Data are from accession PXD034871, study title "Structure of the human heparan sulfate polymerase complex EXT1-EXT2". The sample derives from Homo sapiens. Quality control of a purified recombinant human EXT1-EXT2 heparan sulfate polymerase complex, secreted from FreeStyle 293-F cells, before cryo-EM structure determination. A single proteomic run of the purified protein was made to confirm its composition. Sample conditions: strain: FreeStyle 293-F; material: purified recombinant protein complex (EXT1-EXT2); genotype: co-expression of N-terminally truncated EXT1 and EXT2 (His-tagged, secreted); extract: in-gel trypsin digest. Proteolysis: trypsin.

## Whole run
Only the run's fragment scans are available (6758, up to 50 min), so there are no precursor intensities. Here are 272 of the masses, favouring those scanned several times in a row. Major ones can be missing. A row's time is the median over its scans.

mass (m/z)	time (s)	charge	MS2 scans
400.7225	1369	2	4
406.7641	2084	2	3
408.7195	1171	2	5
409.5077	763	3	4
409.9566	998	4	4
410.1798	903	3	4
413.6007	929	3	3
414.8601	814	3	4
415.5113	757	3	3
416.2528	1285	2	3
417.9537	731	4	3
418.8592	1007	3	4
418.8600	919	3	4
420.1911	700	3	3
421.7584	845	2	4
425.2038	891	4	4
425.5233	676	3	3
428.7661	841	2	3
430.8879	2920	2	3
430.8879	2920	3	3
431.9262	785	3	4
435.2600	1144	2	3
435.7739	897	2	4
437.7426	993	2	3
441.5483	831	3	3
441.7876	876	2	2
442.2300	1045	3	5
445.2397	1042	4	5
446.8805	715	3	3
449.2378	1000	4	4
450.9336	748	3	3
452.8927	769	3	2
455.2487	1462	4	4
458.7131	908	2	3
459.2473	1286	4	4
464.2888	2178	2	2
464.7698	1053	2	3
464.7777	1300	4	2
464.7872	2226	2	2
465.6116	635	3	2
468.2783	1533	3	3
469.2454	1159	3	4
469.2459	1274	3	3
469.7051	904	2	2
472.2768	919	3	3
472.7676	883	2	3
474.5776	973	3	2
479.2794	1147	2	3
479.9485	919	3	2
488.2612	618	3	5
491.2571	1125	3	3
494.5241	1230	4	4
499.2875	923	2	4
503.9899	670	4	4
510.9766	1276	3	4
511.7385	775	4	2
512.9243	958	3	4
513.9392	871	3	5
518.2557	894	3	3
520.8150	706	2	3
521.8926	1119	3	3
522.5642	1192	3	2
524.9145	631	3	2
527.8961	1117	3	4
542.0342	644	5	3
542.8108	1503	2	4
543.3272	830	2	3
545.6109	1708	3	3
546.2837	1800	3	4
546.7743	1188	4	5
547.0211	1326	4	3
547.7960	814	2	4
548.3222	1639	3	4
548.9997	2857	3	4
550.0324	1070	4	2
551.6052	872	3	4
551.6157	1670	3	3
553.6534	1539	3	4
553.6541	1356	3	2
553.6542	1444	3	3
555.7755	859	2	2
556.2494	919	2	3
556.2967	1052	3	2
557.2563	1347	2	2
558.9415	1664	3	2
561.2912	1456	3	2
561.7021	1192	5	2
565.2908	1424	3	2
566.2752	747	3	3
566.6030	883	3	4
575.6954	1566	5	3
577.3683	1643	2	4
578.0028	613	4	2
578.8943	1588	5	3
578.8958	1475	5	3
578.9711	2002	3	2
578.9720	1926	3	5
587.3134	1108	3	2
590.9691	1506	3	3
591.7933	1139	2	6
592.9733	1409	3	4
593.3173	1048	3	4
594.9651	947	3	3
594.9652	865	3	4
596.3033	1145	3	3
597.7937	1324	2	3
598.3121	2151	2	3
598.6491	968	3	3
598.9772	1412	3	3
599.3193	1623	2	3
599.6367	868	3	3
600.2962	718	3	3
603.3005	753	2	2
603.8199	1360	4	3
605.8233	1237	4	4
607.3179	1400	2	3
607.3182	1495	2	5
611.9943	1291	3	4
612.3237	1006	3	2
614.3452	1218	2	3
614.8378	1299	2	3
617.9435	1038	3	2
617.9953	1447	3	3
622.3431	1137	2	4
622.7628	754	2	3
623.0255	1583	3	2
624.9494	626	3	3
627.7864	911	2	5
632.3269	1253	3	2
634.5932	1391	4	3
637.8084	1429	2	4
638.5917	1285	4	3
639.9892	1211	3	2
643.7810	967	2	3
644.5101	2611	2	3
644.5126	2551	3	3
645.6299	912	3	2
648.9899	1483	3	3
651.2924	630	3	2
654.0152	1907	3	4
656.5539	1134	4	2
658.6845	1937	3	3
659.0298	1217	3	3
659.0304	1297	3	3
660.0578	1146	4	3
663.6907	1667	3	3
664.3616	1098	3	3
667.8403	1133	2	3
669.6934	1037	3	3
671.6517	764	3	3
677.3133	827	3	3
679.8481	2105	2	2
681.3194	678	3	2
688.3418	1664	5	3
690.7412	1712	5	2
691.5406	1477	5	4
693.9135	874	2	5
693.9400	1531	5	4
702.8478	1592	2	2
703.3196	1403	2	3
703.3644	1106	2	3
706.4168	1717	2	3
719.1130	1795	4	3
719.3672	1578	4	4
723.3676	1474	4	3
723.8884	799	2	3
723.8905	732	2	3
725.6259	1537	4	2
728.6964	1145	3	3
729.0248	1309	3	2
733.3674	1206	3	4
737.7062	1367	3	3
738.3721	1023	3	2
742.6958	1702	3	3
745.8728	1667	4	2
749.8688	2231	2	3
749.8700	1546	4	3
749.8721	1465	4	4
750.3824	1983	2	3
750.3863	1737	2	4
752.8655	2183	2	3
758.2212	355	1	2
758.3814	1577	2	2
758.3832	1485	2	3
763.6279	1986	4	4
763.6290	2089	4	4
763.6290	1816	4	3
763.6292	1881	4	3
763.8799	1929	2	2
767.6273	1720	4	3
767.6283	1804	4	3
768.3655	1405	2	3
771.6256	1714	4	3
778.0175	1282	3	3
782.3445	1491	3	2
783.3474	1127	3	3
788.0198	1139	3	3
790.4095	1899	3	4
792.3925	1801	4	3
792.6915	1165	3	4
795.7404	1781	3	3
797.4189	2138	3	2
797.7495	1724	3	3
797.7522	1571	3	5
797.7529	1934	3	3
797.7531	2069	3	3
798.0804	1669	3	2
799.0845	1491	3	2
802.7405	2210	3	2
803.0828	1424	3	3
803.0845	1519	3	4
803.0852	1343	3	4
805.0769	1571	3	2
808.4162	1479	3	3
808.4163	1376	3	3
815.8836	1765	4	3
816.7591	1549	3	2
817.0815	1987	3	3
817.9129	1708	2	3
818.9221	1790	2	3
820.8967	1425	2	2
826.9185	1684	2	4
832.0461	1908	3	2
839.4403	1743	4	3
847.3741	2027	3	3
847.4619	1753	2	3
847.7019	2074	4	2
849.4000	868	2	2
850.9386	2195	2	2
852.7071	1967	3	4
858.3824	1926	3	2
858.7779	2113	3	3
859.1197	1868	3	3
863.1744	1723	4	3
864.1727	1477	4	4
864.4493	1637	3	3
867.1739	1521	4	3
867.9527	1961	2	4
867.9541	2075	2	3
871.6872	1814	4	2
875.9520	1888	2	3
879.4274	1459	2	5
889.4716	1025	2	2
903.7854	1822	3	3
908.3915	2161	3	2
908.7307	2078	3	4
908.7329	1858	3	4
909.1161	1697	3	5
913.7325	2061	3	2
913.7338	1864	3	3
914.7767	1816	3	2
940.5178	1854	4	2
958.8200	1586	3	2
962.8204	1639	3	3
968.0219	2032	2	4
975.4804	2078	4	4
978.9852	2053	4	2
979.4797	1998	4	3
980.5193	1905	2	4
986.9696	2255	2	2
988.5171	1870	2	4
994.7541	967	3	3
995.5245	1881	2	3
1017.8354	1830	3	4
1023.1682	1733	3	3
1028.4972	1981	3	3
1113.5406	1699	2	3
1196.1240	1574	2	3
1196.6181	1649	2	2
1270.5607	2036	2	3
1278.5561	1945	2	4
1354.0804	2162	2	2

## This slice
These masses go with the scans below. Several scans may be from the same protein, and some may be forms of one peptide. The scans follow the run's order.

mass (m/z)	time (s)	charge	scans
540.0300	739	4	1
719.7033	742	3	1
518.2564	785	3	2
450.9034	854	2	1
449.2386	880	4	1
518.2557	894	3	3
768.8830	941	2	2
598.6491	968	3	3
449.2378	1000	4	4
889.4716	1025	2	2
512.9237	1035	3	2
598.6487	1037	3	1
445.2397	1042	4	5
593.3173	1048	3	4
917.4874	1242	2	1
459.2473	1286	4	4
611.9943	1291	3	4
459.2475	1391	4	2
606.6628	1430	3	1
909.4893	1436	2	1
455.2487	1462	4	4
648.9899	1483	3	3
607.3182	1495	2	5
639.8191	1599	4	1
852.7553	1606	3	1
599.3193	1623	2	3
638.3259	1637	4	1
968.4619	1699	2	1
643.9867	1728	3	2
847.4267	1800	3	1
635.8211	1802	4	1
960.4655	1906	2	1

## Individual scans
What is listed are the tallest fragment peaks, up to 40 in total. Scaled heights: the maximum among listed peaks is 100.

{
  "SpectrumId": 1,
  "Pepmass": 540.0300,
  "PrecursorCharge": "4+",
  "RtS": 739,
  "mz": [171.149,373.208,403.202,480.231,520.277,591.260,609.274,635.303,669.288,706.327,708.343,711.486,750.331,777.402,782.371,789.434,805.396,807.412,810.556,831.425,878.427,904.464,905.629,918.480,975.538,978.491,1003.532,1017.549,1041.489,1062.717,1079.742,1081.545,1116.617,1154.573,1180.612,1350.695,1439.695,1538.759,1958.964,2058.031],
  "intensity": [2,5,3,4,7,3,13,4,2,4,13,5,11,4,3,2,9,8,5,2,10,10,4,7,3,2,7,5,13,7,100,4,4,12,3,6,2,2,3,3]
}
Proposed sequence: VVEHRADPVLYKDDFPEK 99%
Source protein: Exostosin-2 (EXT2, Q93063)
Assigned peaks:
373.21: y3
520.28: y4
635.30: y5
750.33: y6
878.43: y7
1041.49: y8
1154.57: y9
1350.70: y11
1958.96: y16
2058.03: y17
807.41: b7
904.46: b8
1003.53: b9
1116.62: b10
171.15: a2
975.54: a9
480.23: internal HRAD

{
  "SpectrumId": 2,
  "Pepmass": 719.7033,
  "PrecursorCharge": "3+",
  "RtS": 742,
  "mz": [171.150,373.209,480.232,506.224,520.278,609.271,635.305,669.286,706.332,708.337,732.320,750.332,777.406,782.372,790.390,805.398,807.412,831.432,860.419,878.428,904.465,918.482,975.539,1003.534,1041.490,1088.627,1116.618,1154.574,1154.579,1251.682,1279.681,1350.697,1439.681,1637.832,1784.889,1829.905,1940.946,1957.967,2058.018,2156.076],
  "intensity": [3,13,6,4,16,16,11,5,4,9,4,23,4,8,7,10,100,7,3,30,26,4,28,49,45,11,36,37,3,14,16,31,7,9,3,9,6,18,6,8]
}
Same neutral mass as scan 1, in a different charge state and at about the same time. The peaks in common include that scan's y4, y5, y6, y7, y8, y9, y11 and y17.
Proposed sequence: VVEHRADPVLYKDDFPEK 99%
Source protein: Exostosin-2 (EXT2, Q93063)
Assigned peaks:
373.21: y3
520.28: y4
635.31: y5
750.33: y6
878.43: y7
1041.49: y8
1154.57: y9
1350.70: y11
1829.91: y15
2058.02: y17
807.41: b7
904.47: b8
1003.53: b9
1116.62: b10
1279.68: b11
1637.83: b14
1784.89: b15
732.32: y6-H2O
860.42: y7-H2O
1940.95: y16-H2O
790.39: b7-NH3
171.15: a2
975.54: a9
1088.63: a10
1251.68: a11
480.23: internal HRAD
506.22: internal KDDF

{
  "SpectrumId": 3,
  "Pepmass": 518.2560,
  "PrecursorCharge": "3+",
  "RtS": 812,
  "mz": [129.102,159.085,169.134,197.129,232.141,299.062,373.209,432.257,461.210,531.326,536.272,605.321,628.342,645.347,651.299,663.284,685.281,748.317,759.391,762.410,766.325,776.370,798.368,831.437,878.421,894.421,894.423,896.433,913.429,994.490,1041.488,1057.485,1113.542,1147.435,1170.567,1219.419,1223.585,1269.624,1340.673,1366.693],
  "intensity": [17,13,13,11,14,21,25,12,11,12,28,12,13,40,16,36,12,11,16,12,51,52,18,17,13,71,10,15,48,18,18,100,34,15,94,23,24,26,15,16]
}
Proposed sequence: ADPVLYKDDFP[Oxidation]EK 30%
Source protein: Exostosin-2 (EXT2, Q93063), if the peptide is right
Assigned peaks:
536.27: y4
651.30: y5
766.33: y6
894.42: y7
1057.49: y8
1170.57: y9
1366.69: y11
129.10: y1-H2O
748.32: y6-H2O
169.13: internal PV-CO
197.13: internal PV

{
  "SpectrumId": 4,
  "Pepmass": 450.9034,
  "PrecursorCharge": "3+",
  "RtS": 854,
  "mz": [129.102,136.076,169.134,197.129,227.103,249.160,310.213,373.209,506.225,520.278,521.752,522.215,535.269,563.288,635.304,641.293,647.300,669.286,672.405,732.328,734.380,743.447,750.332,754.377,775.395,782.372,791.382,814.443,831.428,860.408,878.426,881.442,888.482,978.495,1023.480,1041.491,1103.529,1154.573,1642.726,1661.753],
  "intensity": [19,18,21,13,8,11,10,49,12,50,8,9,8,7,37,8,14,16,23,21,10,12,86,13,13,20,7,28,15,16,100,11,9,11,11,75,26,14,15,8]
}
Compared with scan 2, this peptide measures about 806.40 Da lighter. The peaks in common include scan 2's y3, y4, y5, y6, y7, y8 and y9. Moved by the same mass: that scan's b9 to 197.13 (b2 here), b10 to 310.21 (b3 here), b14 to 831.43 (b7 here), b15 to 978.50 (b8 here).
Proposed sequence: PVLYKDDFPEK 99%
Source protein: Exostosin-2 (EXT2, Q93063)
Assigned peaks:
373.21: y3
520.28: y4
635.30: y5
750.33: y6
878.43: y7
1041.49: y8
1154.57: y9
197.13: b2
310.21: b3
831.43: b7
978.50: b8
129.10: y1-H2O
732.33: y6-H2O
860.41: y7-H2O
1023.48: y8-H2O
169.13: a2
227.10: internal PE
506.23: internal KDDF
136.08: immonium Y

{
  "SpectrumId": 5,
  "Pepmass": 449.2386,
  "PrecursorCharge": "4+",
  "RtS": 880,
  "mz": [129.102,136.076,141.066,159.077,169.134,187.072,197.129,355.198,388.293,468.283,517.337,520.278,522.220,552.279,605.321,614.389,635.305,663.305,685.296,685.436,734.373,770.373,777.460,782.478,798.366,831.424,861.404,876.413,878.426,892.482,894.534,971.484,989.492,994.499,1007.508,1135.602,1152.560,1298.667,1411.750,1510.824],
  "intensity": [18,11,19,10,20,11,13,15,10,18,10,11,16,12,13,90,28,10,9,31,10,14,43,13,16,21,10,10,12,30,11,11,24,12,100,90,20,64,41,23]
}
Proposed sequence: unidentified

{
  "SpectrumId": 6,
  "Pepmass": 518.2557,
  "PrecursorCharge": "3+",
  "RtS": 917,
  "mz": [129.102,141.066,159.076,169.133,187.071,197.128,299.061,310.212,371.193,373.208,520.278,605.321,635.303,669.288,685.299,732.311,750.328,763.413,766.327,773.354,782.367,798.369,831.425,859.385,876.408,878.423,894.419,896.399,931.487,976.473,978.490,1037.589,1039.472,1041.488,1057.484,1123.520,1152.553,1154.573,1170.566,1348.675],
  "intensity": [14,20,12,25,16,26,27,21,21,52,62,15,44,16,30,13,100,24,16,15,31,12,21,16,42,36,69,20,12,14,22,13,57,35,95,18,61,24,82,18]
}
Proposed sequence: no confident match

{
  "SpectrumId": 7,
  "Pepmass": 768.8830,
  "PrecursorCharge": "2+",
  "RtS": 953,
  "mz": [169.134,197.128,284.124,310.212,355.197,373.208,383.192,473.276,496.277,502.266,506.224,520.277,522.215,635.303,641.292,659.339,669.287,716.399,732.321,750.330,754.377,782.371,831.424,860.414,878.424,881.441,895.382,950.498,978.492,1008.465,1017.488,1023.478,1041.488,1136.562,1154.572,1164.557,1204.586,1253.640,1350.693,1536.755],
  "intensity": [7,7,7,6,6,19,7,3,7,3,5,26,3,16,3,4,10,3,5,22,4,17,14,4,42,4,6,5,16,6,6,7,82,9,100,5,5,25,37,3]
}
Against scan 4, this peptide measures about 186.06 Da heavier. Recurring here: scan 4's y3, y4, y5, y6, y7, y8 and y9. Shifted by that mass: that scan's b2 to 383.19 (b4 here), b3 to 496.28 (b5 here), b7 to 1017.49 (b9 here), b8 to 1164.56 (b10 here).
Proposed sequence: ADPVLYKDDFPEK 99%
Source protein: Exostosin-2 (EXT2, Q93063)
Assigned peaks:
373.21: y3
520.28: y4
635.30: y5
750.33: y6
878.42: y7
1041.49: y8
1154.57: y9
1253.64: y10
1350.69: y11
284.12: b3
383.19: b4
496.28: b5
659.34: b6
1017.49: b9
1164.56: b10
355.20: y3-H2O
502.27: y4-H2O
732.32: y6-H2O
860.41: y7-H2O
1023.48: y8-H2O
1136.56: y9-H2O
1536.76: precursor
169.13: internal PV-CO
197.13: internal PV
310.21: internal PVL
473.28: internal PVLY
506.22: internal KDDF
716.40: internal PVLYKD

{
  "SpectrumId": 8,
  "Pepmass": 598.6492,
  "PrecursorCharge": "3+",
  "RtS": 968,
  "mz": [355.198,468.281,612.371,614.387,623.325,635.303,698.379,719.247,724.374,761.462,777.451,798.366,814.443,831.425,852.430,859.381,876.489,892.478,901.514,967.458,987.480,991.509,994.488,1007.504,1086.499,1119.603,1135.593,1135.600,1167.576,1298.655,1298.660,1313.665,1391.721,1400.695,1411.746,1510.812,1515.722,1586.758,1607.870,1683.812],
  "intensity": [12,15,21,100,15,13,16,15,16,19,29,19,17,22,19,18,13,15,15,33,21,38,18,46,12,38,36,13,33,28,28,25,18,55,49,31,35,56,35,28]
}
Proposed sequence: ADP[Oxidation]VLYKDDFPEKLK 45%; else ADPVLYKDDFP[Oxidation]EKLK 5%
The peaks do not settle the modification site.
Source protein: Exostosin-2 (EXT2, Q93063), if the peptide is right
Assigned peaks for the leading candidate:
614.39: y5
761.46: y6
876.49: y7
991.51: y8
1119.60: y9
698.38: y11 2+
1607.87: y13
355.20: internal PEK
468.28: internal PEKL

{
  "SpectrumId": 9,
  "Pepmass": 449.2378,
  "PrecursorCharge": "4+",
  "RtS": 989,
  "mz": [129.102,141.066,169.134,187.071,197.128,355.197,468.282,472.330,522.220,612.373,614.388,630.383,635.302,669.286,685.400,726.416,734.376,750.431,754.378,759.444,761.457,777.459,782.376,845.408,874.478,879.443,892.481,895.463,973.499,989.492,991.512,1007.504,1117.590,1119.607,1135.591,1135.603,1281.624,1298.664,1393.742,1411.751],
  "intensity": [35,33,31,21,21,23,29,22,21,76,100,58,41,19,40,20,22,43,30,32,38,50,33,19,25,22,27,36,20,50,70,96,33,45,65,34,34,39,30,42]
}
Compared with scan 7, this peptide measures about 257.17 Da heavier. Shifted by that mass: that scan's y3 to 630.38 (y5 here), y4 to 777.46 (y6 here), y5 to 892.48 (y7 here), y6 to 1007.50 (y8 here), y7 to 1135.60 (y9 here).
Proposed sequence: ADPVLYKDDFP[Oxidation]EKLK 65%
Source protein: Exostosin-2 (EXT2, Q93063), if the peptide is right
Assigned peaks:
630.38: y5
777.46: y6
892.48: y7
1007.50: y8
1135.60: y9
1298.66: y10
1411.75: y11
187.07: b2
129.10: y1-H2O
612.37: y5-H2O
759.44: y6-H2O
874.48: y7-H2O
989.49: y8-H2O
1117.59: y9-H2O
1281.62: y10-NH3
1393.74: y11-H2O
169.13: internal PV-CO
197.13: internal PV
522.22: internal YKDD

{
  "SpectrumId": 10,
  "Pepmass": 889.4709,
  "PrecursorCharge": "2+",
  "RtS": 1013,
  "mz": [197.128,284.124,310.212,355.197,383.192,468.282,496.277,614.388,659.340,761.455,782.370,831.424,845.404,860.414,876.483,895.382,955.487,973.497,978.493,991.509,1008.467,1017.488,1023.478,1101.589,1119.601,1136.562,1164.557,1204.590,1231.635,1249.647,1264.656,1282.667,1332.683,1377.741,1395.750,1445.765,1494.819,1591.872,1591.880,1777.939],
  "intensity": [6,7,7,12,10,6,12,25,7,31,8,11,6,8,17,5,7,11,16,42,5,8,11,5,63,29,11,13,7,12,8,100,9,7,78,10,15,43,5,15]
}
Relative to scan 7, the neutral mass is about 241.18 Da heavier. Recurring here: that scan's b3, b4, b5, b6, b9 and b10. Moved by the same mass: scan 7's y3 to 614.39 (y5 here), y4 to 761.46 (y6 here), y5 to 876.48 (y7 here), y6 to 991.51 (y8 here), y7 to 1119.60 (y9 here).
Proposed sequence: ADPVLYKDDFPEKLK 99%
Source protein: Exostosin-2 (EXT2, Q93063)
Assigned peaks:
614.39: y5
761.46: y6
876.48: y7
991.51: y8
1119.60: y9
1282.67: y10
1395.75: y11
1494.82: y12
1591.87: y13
284.12: b3
383.19: b4
496.28: b5
659.34: b6
1017.49: b9
1164.56: b10
973.50: y8-H2O
1101.59: y9-H2O
1264.66: y10-H2O
1377.74: y11-H2O
355.20: a4
468.28: a5
1136.56: a10
1777.94: precursor
197.13: internal PV
310.21: internal PVL

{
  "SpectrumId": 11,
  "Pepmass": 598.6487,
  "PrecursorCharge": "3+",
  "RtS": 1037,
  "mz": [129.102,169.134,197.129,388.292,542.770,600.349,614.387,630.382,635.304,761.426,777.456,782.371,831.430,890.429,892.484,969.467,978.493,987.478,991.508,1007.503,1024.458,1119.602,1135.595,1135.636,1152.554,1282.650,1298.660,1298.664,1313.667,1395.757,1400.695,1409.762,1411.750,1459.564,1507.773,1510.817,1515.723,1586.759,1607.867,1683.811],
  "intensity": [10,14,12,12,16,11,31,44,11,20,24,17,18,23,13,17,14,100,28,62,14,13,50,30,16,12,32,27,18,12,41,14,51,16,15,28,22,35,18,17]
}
Compared with scan 10, the neutral mass is about 16.00 Da heavier. Shifted by that mass: that scan's y5 to 630.38, y6 to 777.46, y7 to 892.48, y8 to 1007.50, y9 to 1135.60.
Proposed sequence: ADPVLYKDDFP[Oxidation]EKLK 70%
Source protein: Exostosin-2 (EXT2, Q93063), if the peptide is right
Assigned peaks:
388.29: y3
630.38: y5
777.46: y6
892.48: y7
1007.50: y8
1135.60: y9
1298.66: y10
1411.75: y11
1510.82: y12
1607.87: y13
129.10: y1-H2O

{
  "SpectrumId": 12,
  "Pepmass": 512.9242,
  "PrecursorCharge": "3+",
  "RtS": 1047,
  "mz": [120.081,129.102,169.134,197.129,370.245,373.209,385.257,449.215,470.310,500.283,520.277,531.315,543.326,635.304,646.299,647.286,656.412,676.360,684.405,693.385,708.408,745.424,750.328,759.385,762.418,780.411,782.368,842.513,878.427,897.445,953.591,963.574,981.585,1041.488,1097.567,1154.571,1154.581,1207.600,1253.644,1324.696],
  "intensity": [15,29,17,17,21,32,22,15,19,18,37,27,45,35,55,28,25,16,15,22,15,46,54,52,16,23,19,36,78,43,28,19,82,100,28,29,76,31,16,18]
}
Same neutral mass as scan 7, at another charge, but 2 min later. The peaks in common include that scan's y3, y4, y5, y6, y7, y8, y9 and y10.
Proposed sequence: ADPVLYKDDFPEK 99%
Source protein: Exostosin-2 (EXT2, Q93063)
Assigned peaks:
373.21: y3
520.28: y4
635.30: y5
750.33: y6
878.43: y7
1041.49: y8
1154.57: y9
1253.64: y10
129.10: y1-H2O
120.08: immonium F

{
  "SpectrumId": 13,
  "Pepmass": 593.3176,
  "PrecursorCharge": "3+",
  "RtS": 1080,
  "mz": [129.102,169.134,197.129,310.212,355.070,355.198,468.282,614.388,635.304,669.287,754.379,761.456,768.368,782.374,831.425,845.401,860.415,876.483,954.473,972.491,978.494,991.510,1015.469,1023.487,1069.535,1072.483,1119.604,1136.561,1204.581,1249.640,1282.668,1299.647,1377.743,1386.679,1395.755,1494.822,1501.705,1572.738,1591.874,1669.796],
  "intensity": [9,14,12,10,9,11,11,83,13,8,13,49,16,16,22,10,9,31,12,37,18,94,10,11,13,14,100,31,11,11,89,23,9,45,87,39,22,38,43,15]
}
The same neutral mass as scan 10, in a different charge state. The peaks in common include that scan's y6, y7, y8, y9, y10, y11, y12 and y13.
Proposed sequence: ADPVLYKDDFPEKLK 99%
Source protein: Exostosin-2 (EXT2, Q93063)
Assigned peaks:
614.39: y5
761.46: y6
876.48: y7
991.51: y8
1119.60: y9
1282.67: y10
1395.76: y11
1494.82: y12
1591.87: y13
129.10: y1-H2O
1377.74: y11-H2O
169.13: internal PV-CO
197.13: internal PV
310.21: internal PVL
355.20: internal PEK
468.28: internal PEKL

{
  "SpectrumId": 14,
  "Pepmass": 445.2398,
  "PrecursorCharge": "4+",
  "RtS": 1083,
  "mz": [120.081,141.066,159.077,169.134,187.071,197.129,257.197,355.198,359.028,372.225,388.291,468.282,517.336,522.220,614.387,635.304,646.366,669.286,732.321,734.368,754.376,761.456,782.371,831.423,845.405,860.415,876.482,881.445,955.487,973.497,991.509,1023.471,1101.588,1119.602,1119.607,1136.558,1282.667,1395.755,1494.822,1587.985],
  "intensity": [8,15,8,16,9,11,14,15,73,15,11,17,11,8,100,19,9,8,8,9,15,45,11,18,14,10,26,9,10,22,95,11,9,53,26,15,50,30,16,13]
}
Same neutral mass as scan 13, in a different charge state and at about the same time. The peaks in common include that scan's y5, y6, y7, y8, y9, y10, y11 and y12.
Proposed sequence: ADPVLYKDDFPEKLK 99%
Source protein: Exostosin-2 (EXT2, Q93063)
Assigned peaks:
388.29: y3
517.34: y4
614.39: y5
761.46: y6
876.48: y7
991.51: y8
1119.60: y9
1282.67: y10
1395.76: y11
1494.82: y12
187.07: b2
372.23: y6-H2O 2+
973.50: y8-H2O
1101.59: y9-H2O
159.08: a2
169.13: internal PV-CO
197.13: internal PV
355.20: internal PEK
468.28: internal PEKL
522.22: internal YKDD
120.08: immonium F

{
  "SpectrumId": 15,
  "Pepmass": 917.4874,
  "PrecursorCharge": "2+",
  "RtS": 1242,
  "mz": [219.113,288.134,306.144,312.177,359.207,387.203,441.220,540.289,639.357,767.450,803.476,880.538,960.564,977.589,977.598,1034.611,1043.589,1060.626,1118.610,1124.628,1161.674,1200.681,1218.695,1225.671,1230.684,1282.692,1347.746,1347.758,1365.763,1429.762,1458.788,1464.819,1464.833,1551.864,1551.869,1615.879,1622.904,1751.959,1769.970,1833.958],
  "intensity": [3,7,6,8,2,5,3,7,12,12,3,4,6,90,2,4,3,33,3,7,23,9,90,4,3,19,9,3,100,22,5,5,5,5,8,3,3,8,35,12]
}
Proposed sequence: FASVFGTM[Oxidation]PLKVVEHR 99%
Source protein: Exostosin-2 (EXT2, Q93063)
Assigned peaks:
312.18: y2
441.22: y3
540.29: y4
639.36: y5
767.45: y6
880.54: y7
977.59: y8
1124.63: y9
1225.67: y10
1282.69: y11
1429.76: y12
219.11: b2
306.14: b3
960.56: y8-NH3
1060.63: y9-CH4SO
1161.67: y10-CH4SO
1218.70: y11-CH4SO
1365.76: y12-CH4SO
1464.83: y13-CH4SO
1551.86: y14-CH4SO
1622.90: y15-CH4SO
288.13: b3-H2O
387.20: b4-H2O
1230.68: b12-CH4SO
1833.96: precursor

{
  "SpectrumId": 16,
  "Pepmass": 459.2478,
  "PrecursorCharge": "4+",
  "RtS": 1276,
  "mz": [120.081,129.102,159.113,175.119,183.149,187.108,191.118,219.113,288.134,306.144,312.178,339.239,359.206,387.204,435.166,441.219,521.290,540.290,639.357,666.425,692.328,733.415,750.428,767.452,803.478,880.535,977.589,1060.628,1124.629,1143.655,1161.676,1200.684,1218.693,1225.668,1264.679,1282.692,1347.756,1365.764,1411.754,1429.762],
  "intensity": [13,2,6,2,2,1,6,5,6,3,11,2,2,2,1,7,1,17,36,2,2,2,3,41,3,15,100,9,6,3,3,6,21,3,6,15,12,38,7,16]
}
The same neutral mass as scan 15, in a different charge state. Recurring here: that scan's y5, y6, y7, y8, y9, y10, y11 and y12.
Proposed sequence: FASVFGTM[Oxidation]PLKVVEHR 99%
Source protein: Exostosin-2 (EXT2, Q93063)
Assigned peaks:
175.12: y1
312.18: y2
441.22: y3
540.29: y4
639.36: y5
767.45: y6
880.54: y7
977.59: y8
1124.63: y9
1225.67: y10
1282.69: y11
1429.76: y12
219.11: b2
306.14: b3
750.43: y6-NH3
1060.63: y9-CH4SO
1161.68: y10-CH4SO
1218.69: y11-CH4SO
1264.68: y11-H2O
1365.76: y12-CH4SO
1411.75: y12-H2O
288.13: b3-H2O
387.20: b4-H2O
191.12: a2
159.11: internal SV-CO
187.11: internal SV
339.24: internal PLK
120.08: immonium F

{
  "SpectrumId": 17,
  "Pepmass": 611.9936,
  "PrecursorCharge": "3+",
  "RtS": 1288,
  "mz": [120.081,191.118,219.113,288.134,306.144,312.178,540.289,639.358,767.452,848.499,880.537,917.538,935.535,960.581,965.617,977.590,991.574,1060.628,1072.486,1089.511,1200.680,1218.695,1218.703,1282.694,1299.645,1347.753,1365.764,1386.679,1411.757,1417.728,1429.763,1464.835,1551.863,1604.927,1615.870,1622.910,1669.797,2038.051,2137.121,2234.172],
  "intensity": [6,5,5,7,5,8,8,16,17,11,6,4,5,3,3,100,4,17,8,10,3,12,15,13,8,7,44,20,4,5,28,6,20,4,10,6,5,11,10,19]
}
The same neutral mass as scan 15, at another charge. The peaks in common include that scan's y2, y4, y5, y6, y7, y8, y11 and y12.
Proposed sequence: FASVFGTM[Oxidation]PLKVVEHR 99%
Source protein: Exostosin-2 (EXT2, Q93063)
Assigned peaks:
312.18: y2
540.29: y4
639.36: y5
767.45: y6
880.54: y7
977.59: y8
1282.69: y11
1429.76: y12
1615.87: y14
219.11: b2
306.14: b3
1060.63: y9-CH4SO
1218.70: y11-CH4SO
1365.76: y12-CH4SO
1411.76: y12-H2O
1464.84: y13-CH4SO
1551.86: y14-CH4SO
1622.91: y15-CH4SO
288.13: b3-H2O
191.12: a2
120.08: immonium F
Probable co-eluting peptide: DVPVVRLPADSPIPERGDLSC[Carbamidomethyl]R (4+), giving y9 1089.51, y11 1299.65, y12 1386.68, y15 1669.80, y18 2038.05, y19 2137.12, y20 2234.17

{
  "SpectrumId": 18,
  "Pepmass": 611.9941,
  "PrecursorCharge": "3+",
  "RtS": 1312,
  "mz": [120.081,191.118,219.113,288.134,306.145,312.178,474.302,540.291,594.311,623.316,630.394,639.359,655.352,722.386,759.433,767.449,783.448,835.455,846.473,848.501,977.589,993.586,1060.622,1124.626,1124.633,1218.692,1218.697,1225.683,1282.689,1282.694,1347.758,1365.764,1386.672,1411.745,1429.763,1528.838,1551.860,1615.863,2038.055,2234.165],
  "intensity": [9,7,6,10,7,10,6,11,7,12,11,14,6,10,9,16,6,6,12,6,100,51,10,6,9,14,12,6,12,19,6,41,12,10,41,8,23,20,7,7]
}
Same neutral mass as scan 15, at another charge. Recurring here: that scan's y4, y5, y6, y8, y9, y10, y11 and y12.
Proposed sequence: FASVFGTM[Oxidation]PLKVVEHR 98%
Source protein: Exostosin-2 (EXT2, Q93063)
Assigned peaks:
312.18: y2
540.29: y4
639.36: y5
767.45: y6
977.59: y8
1124.63: y9
1225.68: y10
1282.69: y11
1429.76: y12
1528.84: y13
1615.86: y14
219.11: b2
306.15: b3
1060.62: y9-CH4SO
1218.70: y11-CH4SO
1365.76: y12-CH4SO
1411.75: y12-H2O
1551.86: y14-CH4SO
288.13: b3-H2O
191.12: a2
120.08: immonium F

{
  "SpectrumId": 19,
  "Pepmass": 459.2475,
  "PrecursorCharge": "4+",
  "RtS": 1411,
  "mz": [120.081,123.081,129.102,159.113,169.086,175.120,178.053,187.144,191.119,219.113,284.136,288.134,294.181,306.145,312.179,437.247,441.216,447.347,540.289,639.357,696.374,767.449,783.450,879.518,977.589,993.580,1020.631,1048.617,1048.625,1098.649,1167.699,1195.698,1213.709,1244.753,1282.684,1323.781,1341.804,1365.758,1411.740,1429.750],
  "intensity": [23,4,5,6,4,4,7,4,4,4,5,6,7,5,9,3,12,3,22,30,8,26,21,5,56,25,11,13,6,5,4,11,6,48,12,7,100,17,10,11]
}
Same neutral mass as scan 18, at another charge, but 2 min later. The peaks in common include that scan's b3, y2, y4, y5, y6, y8, y11 and y12.
Proposed sequence: FASVFGTM[Oxidation]PLKVVEHR 99%
Source protein: Exostosin-2 (EXT2, Q93063)
Assigned peaks:
175.12: y1
312.18: y2
441.22: y3
540.29: y4
639.36: y5
767.45: y6
294.18: y7 3+
977.59: y8
1282.68: y11
1429.75: y12
219.11: b2
306.15: b3
1365.76: y12-CH4SO
1411.74: y12-H2O
288.13: b3-H2O
191.12: a2
120.08: immonium F

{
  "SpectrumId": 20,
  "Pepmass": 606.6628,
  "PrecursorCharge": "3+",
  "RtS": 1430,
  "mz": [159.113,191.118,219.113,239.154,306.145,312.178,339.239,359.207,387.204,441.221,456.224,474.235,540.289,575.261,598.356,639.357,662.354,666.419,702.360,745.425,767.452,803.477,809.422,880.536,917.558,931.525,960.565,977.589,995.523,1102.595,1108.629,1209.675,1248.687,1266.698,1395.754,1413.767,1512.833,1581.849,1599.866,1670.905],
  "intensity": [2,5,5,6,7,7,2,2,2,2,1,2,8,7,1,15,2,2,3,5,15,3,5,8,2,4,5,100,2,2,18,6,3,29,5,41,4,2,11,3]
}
Compared with scan 17, the neutral mass is about 15.99 Da lighter. Recurring here: that scan's b2, b3, y2, y4, y5, y6, y7 and y8. Shifted by that mass: that scan's y11 to 1266.70, y12 to 1413.77, y14 to 1599.87.
Proposed sequence: FASVFGTMPLKVVEHR 99%
Source protein: Exostosin-2 (EXT2, Q93063)
Assigned peaks:
312.18: y2
441.22: y3
540.29: y4
639.36: y5
767.45: y6
880.54: y7
977.59: y8
1108.63: y9
1209.68: y10
1266.70: y11
1413.77: y12
1512.83: y13
1599.87: y14
1670.91: y15
219.11: b2
306.15: b3
960.57: y8-NH3
1248.69: y11-H2O
1395.75: y12-H2O
1581.85: y14-H2O
387.20: b4-H2O
191.12: a2
339.24: internal PLK
666.42: internal PLKVVE

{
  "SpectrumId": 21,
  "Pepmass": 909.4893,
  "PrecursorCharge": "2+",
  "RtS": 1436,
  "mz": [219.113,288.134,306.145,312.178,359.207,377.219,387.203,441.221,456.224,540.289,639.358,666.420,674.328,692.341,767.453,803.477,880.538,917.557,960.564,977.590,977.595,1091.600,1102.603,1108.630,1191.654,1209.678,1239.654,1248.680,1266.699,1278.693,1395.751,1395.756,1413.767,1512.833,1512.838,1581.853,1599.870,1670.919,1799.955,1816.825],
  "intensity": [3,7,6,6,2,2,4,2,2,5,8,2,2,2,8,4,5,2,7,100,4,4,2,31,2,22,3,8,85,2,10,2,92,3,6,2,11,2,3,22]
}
The same neutral mass as scan 20, at another charge and at about the same time. Shared peaks include that scan's y8, y9, y10, y11, y12, y13, y14 and y15.
Proposed sequence: FASVFGTMPLKVVEHR 99%
Source protein: Exostosin-2 (EXT2, Q93063)
Assigned peaks:
312.18: y2
441.22: y3
540.29: y4
639.36: y5
767.45: y6
880.54: y7
977.59: y8
1108.63: y9
1209.68: y10
1266.70: y11
1413.77: y12
1512.84: y13
1599.87: y14
1670.92: y15
219.11: b2
306.15: b3
1278.69: b12
960.56: y8-NH3
1091.60: y9-NH3
1248.68: y11-H2O
1395.76: y12-H2O
1581.85: y14-H2O
288.13: b3-H2O
387.20: b4-H2O
692.34: b7-H2O
666.42: internal PLKVVE

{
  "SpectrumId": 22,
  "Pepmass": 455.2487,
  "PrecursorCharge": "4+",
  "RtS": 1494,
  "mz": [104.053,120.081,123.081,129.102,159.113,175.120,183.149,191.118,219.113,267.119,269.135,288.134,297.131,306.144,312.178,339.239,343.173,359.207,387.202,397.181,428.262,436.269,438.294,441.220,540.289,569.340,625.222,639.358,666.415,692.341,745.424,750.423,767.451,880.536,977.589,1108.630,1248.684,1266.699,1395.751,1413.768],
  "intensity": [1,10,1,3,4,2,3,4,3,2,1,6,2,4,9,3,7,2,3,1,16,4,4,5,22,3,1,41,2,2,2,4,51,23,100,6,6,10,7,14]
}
Same neutral mass as scan 20, in a different charge state. Shared peaks include scan 20's y4, y5, y6, y7, y8, y9, y11 and y12.
Proposed sequence: FASVFGTMPLKVVEHR 99%
Source protein: Exostosin-2 (EXT2, Q93063)
Assigned peaks:
175.12: y1
312.18: y2
441.22: y3
540.29: y4
639.36: y5
767.45: y6
880.54: y7
977.59: y8
1108.63: y9
1266.70: y11
1413.77: y12
219.11: b2
306.14: b3
750.42: y6-NH3
1248.68: y11-H2O
1395.75: y12-H2O
288.13: b3-H2O
387.20: b4-H2O
692.34: b7-H2O
191.12: a2
339.24: internal PLK
666.42: internal PLKVVE
104.05: immonium M
120.08: immonium F

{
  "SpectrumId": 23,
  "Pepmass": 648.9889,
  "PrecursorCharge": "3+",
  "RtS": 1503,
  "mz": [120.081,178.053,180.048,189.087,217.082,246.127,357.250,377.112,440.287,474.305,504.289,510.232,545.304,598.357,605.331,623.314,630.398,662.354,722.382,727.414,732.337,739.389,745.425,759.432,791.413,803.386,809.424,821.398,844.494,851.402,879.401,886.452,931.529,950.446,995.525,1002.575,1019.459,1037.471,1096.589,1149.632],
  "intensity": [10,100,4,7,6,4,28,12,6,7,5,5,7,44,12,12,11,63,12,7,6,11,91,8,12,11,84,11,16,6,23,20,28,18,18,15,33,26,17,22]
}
Proposed sequence: SEC[Carbamidomethyl]INKFASVFGTM[Oxidation]PLK 99%
Source protein: Exostosin-2 (EXT2, Q93063)
Assigned peaks:
357.25: y3
504.29: y4
605.33: y5
662.35: y6
809.42: y7
995.53: y9
217.08: b2
377.11: b3
732.34: b6
879.40: b7
950.45: b8
1037.47: b9
440.29: y4-CH4SO
598.36: y6-CH4SO
745.43: y7-CH4SO
791.41: y7-H2O
844.49: y8-CH4SO
931.53: y9-CH4SO
1149.63: y11-CH4SO
1019.46: b9-H2O
510.23: b9-H2O 2+
189.09: a2
120.08: immonium F

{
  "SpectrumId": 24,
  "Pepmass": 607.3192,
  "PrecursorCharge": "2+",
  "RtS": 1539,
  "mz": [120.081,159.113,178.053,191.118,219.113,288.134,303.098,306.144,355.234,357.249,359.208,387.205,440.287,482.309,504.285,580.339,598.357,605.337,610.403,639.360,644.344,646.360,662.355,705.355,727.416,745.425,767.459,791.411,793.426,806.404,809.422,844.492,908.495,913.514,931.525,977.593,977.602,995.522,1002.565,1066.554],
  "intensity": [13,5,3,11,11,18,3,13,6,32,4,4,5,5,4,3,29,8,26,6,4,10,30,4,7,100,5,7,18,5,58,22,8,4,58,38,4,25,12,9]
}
Compared with scan 17, this peptide measures about 620.34 Da lighter. Recurring here: that scan's b2 and b3. Shifted by that mass: that scan's y8 to 357.25 (y3 here), y11 to 662.36 (y6 here), y12 to 809.42 (y7 here), y14 to 995.52 (y9 here).
Proposed sequence: FASVFGTM[Oxidation]PLK 99%
Source protein: Exostosin-2 (EXT2, Q93063)
Assigned peaks:
357.25: y3
504.29: y4
605.34: y5
662.36: y6
809.42: y7
908.50: y8
995.52: y9
1066.55: y10
219.11: b2
306.14: b3
440.29: y4-CH4SO
598.36: y6-CH4SO
644.34: y6-H2O
745.43: y7-CH4SO
791.41: y7-H2O
844.49: y8-CH4SO
931.53: y9-CH4SO
1002.57: y10-CH4SO
288.13: b3-H2O
387.21: b4-H2O
191.12: a2
120.08: immonium F

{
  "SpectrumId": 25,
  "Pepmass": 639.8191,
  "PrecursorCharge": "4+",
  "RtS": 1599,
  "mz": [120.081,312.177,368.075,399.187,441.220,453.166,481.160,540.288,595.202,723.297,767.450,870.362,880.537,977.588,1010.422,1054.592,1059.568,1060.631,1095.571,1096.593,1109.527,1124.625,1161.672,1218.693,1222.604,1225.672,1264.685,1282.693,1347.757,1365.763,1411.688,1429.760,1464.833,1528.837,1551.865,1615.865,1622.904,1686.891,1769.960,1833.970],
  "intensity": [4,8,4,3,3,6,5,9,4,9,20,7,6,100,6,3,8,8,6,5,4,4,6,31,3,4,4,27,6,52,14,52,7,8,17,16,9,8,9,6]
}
Against scan 16, the neutral mass is about 722.29 Da heavier. Recurring here: that scan's y4, y6, y7, y8, y9, y10, y11 and y12.
Proposed sequence: SEC[Trioxidation]INKFASVFGTM[Oxidation]PLKVVEHR 85%
Source protein: Exostosin-2 (EXT2, Q93063)
Assigned peaks:
312.18: y2
441.22: y3
540.29: y4
767.45: y6
880.54: y7
977.59: y8
1124.63: y9
1225.67: y10
1282.69: y11
1429.76: y12
1528.84: y13
1615.87: y14
1686.89: y15
1833.97: y16
368.08: b3
481.16: b4
595.20: b5
723.30: b6
870.36: b7
1060.63: y9-CH4SO
1161.67: y10-CH4SO
1218.69: y11-CH4SO
1264.69: y11-H2O
1365.76: y12-CH4SO
1464.83: y13-CH4SO
1551.87: y14-CH4SO
1622.90: y15-CH4SO
1769.96: y16-CH4SO
1010.42: b9-H2O
453.17: a4
120.08: immonium F

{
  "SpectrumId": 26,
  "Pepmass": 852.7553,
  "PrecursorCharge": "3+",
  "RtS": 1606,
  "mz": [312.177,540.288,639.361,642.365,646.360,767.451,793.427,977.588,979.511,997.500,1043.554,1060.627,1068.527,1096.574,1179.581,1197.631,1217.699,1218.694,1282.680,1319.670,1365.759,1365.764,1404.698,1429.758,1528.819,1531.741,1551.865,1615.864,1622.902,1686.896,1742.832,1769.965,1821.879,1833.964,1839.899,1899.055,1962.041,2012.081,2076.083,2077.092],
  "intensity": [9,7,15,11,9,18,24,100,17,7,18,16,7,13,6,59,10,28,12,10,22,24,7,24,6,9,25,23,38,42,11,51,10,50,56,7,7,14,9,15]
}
Same neutral mass as scan 25, in a different charge state and at about the same time. The peaks in common include that scan's y6, y8, y11, y12, y13, y14, y15 and y16.
Proposed sequence: SEC[Trioxidation]INKFASVFGTM[Oxidation]PLKVVEHR 80%
Source protein: Exostosin-2 (EXT2, Q93063), if the peptide is right
Assigned peaks:
312.18: y2
540.29: y4
639.36: y5
767.45: y6
977.59: y8
1282.68: y11
1429.76: y12
1528.82: y13
1615.86: y14
1686.90: y15
1833.96: y16
1060.63: y9-CH4SO
1218.69: y11-CH4SO
1365.76: y12-CH4SO
1551.87: y14-CH4SO
1622.90: y15-CH4SO
1769.97: y16-CH4SO

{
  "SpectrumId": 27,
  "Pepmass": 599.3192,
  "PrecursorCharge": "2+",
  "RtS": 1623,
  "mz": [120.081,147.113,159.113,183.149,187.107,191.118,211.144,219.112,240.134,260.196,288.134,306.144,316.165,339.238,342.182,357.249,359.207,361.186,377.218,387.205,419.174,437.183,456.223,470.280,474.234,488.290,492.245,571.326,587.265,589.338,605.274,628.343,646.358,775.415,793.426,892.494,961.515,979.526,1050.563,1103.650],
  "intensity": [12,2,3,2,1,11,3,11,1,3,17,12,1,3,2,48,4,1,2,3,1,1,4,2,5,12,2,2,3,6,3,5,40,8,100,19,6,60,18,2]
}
Relative to scan 24, this peptide measures about 16.00 Da lighter. Recurring here: scan 24's b2, b3 and y3. Moved by the same mass: that scan's y4 to 488.29, y5 to 589.34, y6 to 646.36, y7 to 793.43, y8 to 892.49.
Proposed sequence: FASVFGTMPLK 99%
Source protein: Exostosin-2 (EXT2, Q93063)
Assigned peaks:
147.11: y1
260.20: y2
357.25: y3
488.29: y4
589.34: y5
646.36: y6
793.43: y7
892.49: y8
979.53: y9
1050.56: y10
219.11: b2
306.14: b3
339.24: y3-H2O
470.28: y4-H2O
571.33: y5-H2O
628.34: y6-H2O
775.42: y7-H2O
961.52: y9-H2O
288.13: b3-H2O
387.21: b4-H2O
191.12: a2
159.11: internal SV-CO
183.15: internal PL-CO
187.11: internal SV
211.14: internal PL
342.18: internal MPL
437.18: internal FGTM
120.08: immonium F

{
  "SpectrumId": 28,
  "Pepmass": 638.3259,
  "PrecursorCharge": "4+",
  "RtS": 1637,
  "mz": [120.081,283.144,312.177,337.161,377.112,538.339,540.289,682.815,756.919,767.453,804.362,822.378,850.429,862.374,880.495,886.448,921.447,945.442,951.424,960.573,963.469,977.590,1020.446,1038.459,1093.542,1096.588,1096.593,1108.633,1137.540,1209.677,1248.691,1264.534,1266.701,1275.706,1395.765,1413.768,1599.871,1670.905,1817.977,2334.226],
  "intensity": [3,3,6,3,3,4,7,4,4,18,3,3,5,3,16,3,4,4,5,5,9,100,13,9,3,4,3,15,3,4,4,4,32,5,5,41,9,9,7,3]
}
Against scan 20, the neutral mass is about 732.31 Da heavier. Shared peaks include scan 20's y6, y8, y9, y10, y11, y12, y14 and y15. Shifted by that mass: scan 20's b2 to 951.42 (b8 here), b3 to 1038.46 (b9 here).
Proposed sequence: SEC[Carbamidomethyl]IN[Deamidated]KFASVFGTMPLKVVEHR 95%
Source protein: Exostosin-2 (EXT2, Q93063)
Assigned peaks:
312.18: y2
540.29: y4
767.45: y6
977.59: y8
1108.63: y9
1209.68: y10
1266.70: y11
1413.77: y12
756.92: y13 2+
1599.87: y14
1670.91: y15
1817.98: y16
2334.23: y20
377.11: b3
951.42: b8
1038.46: b9
1248.69: y11-H2O
1395.77: y12-H2O
862.37: b7-H2O
1020.45: b9-H2O
120.08: immonium F

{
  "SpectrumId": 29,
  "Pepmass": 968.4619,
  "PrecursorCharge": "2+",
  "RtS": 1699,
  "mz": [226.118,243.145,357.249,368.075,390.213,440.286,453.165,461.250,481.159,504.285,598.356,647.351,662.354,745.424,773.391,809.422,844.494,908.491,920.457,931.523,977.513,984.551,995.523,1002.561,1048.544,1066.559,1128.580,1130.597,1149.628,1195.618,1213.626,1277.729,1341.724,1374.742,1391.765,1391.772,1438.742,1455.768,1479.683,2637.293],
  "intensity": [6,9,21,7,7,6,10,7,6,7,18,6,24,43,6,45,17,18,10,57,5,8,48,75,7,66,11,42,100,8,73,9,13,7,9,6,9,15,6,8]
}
Relative to scan 23, this peptide measures about 9.04 Da lighter. Recurring here: that scan's y3, y4, y6, y7 and y9. Moved by the same mass: scan 23's b3 to 368.08.
Proposed sequence: SEC[Trioxidation]INKFASVFGTM[Oxidation]PLK 85%
Source protein: Exostosin-2 (EXT2, Q93063)
Assigned peaks:
357.25: y3
504.29: y4
662.35: y6
809.42: y7
908.49: y8
995.52: y9
1066.56: y10
1213.63: y11
1341.72: y12
1455.77: y13
368.08: b3
481.16: b4
440.29: y4-CH4SO
598.36: y6-CH4SO
745.42: y7-CH4SO
844.49: y8-CH4SO
931.52: y9-CH4SO
977.51: y9-H2O
1002.56: y10-CH4SO
1048.54: y10-H2O
1149.63: y11-CH4SO
1195.62: y11-H2O
1277.73: y12-CH4SO
1391.77: y13-CH4SO
1438.74: y13-NH3
453.17: a4
243.15: internal NK
390.21: internal NKF
461.25: internal NKFA

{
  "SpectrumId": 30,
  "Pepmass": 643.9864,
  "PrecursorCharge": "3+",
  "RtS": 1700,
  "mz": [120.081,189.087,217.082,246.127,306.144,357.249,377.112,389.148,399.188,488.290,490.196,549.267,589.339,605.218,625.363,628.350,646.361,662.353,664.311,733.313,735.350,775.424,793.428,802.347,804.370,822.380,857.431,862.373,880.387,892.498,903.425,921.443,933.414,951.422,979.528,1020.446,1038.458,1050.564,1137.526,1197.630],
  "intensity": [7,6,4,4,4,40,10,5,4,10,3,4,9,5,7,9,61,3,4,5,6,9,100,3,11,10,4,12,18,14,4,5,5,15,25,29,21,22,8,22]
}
Compared with scan 28, this peptide measures about 620.34 Da lighter. The peaks in common include that scan's b3, b8 and b9. Moved by the same mass: scan 28's y8 to 357.25 (y3 here), y9 to 488.29 (y4 here), y10 to 589.34 (y5 here), y11 to 646.36 (y6 here), y12 to 793.43 (y7 here).
Proposed sequence: SEC[Carbamidomethyl]IN[Deamidated]KFASVFGTMPLK 98%
Source protein: Exostosin-2 (EXT2, Q93063)
Assigned peaks:
357.25: y3
488.29: y4
589.34: y5
646.36: y6
793.43: y7
892.50: y8
979.53: y9
1050.56: y10
1197.63: y11
857.43: y15 2+
217.08: b2
377.11: b3
490.20: b4
605.22: b5
733.31: b6
880.39: b7
951.42: b8
1038.46: b9
1137.53: b10
628.35: y6-H2O
775.42: y7-H2O
862.37: b7-H2O
933.41: b8-H2O
1020.45: b9-H2O
189.09: a2
306.14: internal FAS
389.15: internal C[Carbamidomethyl]IN[Deamidated]
120.08: immonium F

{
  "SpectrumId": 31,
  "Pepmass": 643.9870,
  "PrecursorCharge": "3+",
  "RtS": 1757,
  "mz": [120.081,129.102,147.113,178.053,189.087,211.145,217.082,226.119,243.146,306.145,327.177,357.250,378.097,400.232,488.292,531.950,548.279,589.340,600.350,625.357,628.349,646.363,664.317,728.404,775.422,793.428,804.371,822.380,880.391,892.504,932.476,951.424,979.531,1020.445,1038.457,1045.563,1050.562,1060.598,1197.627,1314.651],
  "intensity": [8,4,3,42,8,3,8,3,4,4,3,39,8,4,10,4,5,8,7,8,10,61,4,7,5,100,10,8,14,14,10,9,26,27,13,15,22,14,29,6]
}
Same precursor as scan 30. Shared peaks include that scan's y4, y5, y6, y7, y8, y9, y10 and y11.
Proposed sequence: SEC[Carbamidomethyl]IN[Deamidated]KFASVFGTMPLK 90%
Source protein: Exostosin-2 (EXT2, Q93063)
Assigned peaks:
147.11: y1
357.25: y3
488.29: y4
589.34: y5
646.36: y6
793.43: y7
892.50: y8
979.53: y9
1050.56: y10
1197.63: y11
217.08: b2
880.39: b7
951.42: b8
1038.46: b9
129.10: y1-H2O
628.35: y6-H2O
775.42: y7-H2O
1020.45: b9-H2O
189.09: a2
211.15: internal PL
306.15: internal FAS
120.08: immonium F

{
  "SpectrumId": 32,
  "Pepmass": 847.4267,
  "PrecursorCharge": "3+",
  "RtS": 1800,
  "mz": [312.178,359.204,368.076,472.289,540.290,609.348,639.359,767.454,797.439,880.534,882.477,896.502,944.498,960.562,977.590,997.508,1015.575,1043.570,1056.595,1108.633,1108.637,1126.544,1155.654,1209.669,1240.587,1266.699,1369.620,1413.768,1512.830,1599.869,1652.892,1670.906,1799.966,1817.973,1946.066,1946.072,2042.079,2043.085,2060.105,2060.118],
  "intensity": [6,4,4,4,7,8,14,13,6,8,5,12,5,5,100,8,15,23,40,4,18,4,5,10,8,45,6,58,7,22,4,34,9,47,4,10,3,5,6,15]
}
Relative to scan 25, this peptide measures about 15.99 Da lighter. Recurring here: scan 25's b3, y2, y4, y6, y7 and y8. Shifted by that mass: that scan's y9 to 1108.63, y10 to 1209.67, y11 to 1266.70, y12 to 1413.77, y13 to 1512.83.
Proposed sequence: SEC[Trioxidation]INKFASVFGTMPLKVVEHR 85%
Source protein: Exostosin-2 (EXT2, Q93063)
Assigned peaks:
312.18: y2
540.29: y4
639.36: y5
767.45: y6
880.53: y7
977.59: y8
1108.63: y9
1209.67: y10
1266.70: y11
1413.77: y12
1512.83: y13
1599.87: y14
1670.91: y15
1817.97: y16
1946.07: y17
2060.11: y18
368.08: b3
960.56: y8-NH3
1652.89: y15-H2O
1799.97: y16-H2O
2043.09: y18-NH3

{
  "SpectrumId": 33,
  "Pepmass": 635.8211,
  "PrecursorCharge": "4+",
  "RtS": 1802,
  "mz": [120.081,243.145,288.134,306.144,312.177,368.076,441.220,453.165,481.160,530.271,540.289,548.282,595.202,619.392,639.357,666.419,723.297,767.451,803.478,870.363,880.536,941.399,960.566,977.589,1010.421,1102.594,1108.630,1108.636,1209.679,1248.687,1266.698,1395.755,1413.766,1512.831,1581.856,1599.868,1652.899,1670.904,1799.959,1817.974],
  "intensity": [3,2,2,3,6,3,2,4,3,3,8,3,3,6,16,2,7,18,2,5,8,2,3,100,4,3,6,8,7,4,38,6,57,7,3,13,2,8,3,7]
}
Same neutral mass as scan 32, in a different charge state and at about the same time. The peaks in common include scan 32's y9, y10, y11, y12, y13, y14, y15 and y16.
Proposed sequence: SEC[Trioxidation]INKFASVFGTMPLKVVEHR 85%
Source protein: Exostosin-2 (EXT2, Q93063)
Assigned peaks:
312.18: y2
441.22: y3
540.29: y4
639.36: y5
767.45: y6
880.54: y7
977.59: y8
1108.63: y9
1209.68: y10
1266.70: y11
1413.77: y12
1512.83: y13
1599.87: y14
1670.90: y15
1817.97: y16
368.08: b3
481.16: b4
595.20: b5
723.30: b6
870.36: b7
941.40: b8
960.57: y8-NH3
1248.69: y11-H2O
1395.76: y12-H2O
1581.86: y14-H2O
1652.90: y15-H2O
1799.96: y16-H2O
1010.42: b9-H2O
453.17: a4
243.15: internal NK
288.13: internal FAS-H2O
306.14: internal FAS
666.42: internal PLKVVE
120.08: immonium F

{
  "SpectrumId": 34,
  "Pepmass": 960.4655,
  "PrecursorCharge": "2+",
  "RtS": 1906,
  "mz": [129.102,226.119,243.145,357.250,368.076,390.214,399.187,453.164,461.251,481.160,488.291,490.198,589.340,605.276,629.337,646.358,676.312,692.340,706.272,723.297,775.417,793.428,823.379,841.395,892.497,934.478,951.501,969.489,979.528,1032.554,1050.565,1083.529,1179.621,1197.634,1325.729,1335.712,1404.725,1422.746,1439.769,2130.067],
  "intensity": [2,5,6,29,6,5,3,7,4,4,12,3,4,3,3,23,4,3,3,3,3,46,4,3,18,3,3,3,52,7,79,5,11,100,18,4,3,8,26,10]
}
Against scan 29, this peptide measures about 15.99 Da lighter. The peaks in common include that scan's b3, b4 and y3. Shifted by that mass: that scan's y4 to 488.29, y6 to 646.36, y7 to 793.43, y8 to 892.50, y9 to 979.53.
Proposed sequence: SEC[Trioxidation]INKFASVFGTMPLK 85%
Source protein: Exostosin-2 (EXT2, Q93063)
Assigned peaks:
357.25: y3
488.29: y4
589.34: y5
646.36: y6
793.43: y7
892.50: y8
979.53: y9
1050.57: y10
1197.63: y11
1325.73: y12
1439.77: y13
368.08: b3
481.16: b4
723.30: b6
129.10: y1-H2O
629.34: y6-NH3
775.42: y7-H2O
1032.55: y10-H2O
1179.62: y11-H2O
1422.75: y13-NH3
706.27: b6-NH3
453.16: a4
243.15: internal NK
390.21: internal NKF
461.25: internal NKFA

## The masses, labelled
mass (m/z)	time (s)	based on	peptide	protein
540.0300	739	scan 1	VVEHRADPVLYKDDFPEK	EXT2
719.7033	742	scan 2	VVEHRADPVLYKDDFPEK	EXT2
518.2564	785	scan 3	ADPVLYKDDFP[Oxidation]EK (only a guess)	EXT2, if the peptide is right
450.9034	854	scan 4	PVLYKDDFPEK	EXT2
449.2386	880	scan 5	unknown	-
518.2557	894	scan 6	unknown	-
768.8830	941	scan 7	ADPVLYKDDFPEK	EXT2
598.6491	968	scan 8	ADP[Oxidation]VLYKDDFPEKLK (only a guess)	EXT2, if the peptide is right
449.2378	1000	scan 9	ADPVLYKDDFP[Oxidation]EKLK (uncertain)	EXT2, if the peptide is right
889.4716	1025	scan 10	ADPVLYKDDFPEKLK	EXT2
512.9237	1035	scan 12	ADPVLYKDDFPEK	EXT2
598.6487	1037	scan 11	ADPVLYKDDFP[Oxidation]EKLK (uncertain)	EXT2, if the peptide is right
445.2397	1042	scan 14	ADPVLYKDDFPEKLK	EXT2
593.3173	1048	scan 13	ADPVLYKDDFPEKLK	EXT2
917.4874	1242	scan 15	FASVFGTM[Oxidation]PLKVVEHR	EXT2
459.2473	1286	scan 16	FASVFGTM[Oxidation]PLKVVEHR	EXT2
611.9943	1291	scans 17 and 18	FASVFGTM[Oxidation]PLKVVEHR	EXT2
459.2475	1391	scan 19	FASVFGTM[Oxidation]PLKVVEHR	EXT2
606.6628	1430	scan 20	FASVFGTMPLKVVEHR	EXT2
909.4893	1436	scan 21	FASVFGTMPLKVVEHR	EXT2
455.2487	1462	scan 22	FASVFGTMPLKVVEHR	EXT2
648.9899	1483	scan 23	SEC[Carbamidomethyl]INKFASVFGTM[Oxidation]PLK	EXT2
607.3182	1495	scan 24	FASVFGTM[Oxidation]PLK	EXT2
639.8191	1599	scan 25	SEC[Trioxidation]INKFASVFGTM[Oxidation]PLKVVEHR	EXT2
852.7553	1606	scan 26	SEC[Trioxidation]INKFASVFGTM[Oxidation]PLKVVEHR (uncertain)	EXT2, if the peptide is right
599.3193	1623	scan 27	FASVFGTMPLK	EXT2
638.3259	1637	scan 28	SEC[Carbamidomethyl]IN[Deamidated]KFASVFGTMPLKVVEHR	EXT2
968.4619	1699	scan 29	SEC[Trioxidation]INKFASVFGTM[Oxidation]PLK	EXT2
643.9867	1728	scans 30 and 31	SEC[Carbamidomethyl]IN[Deamidated]KFASVFGTMPLK	EXT2
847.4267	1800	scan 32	SEC[Trioxidation]INKFASVFGTMPLKVVEHR	EXT2
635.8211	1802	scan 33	SEC[Trioxidation]INKFASVFGTMPLKVVEHR	EXT2
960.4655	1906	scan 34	SEC[Trioxidation]INKFASVFGTMPLK	EXT2

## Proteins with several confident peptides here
- Scans 1, 2, 4, 7, 10, 12, 13, 14, 15, 16, 17, 18, 19, 20, 21, 22, 23, 24, 25, 27, 28, 29, 30, 31, 32, 33 and 34: 8 peptides of Exostosin-2 (EXT2, Q93063). These scans cover residues 674-710 of its 718 residues. Scans 3, 8, 9, 11 and 26 may belong here too.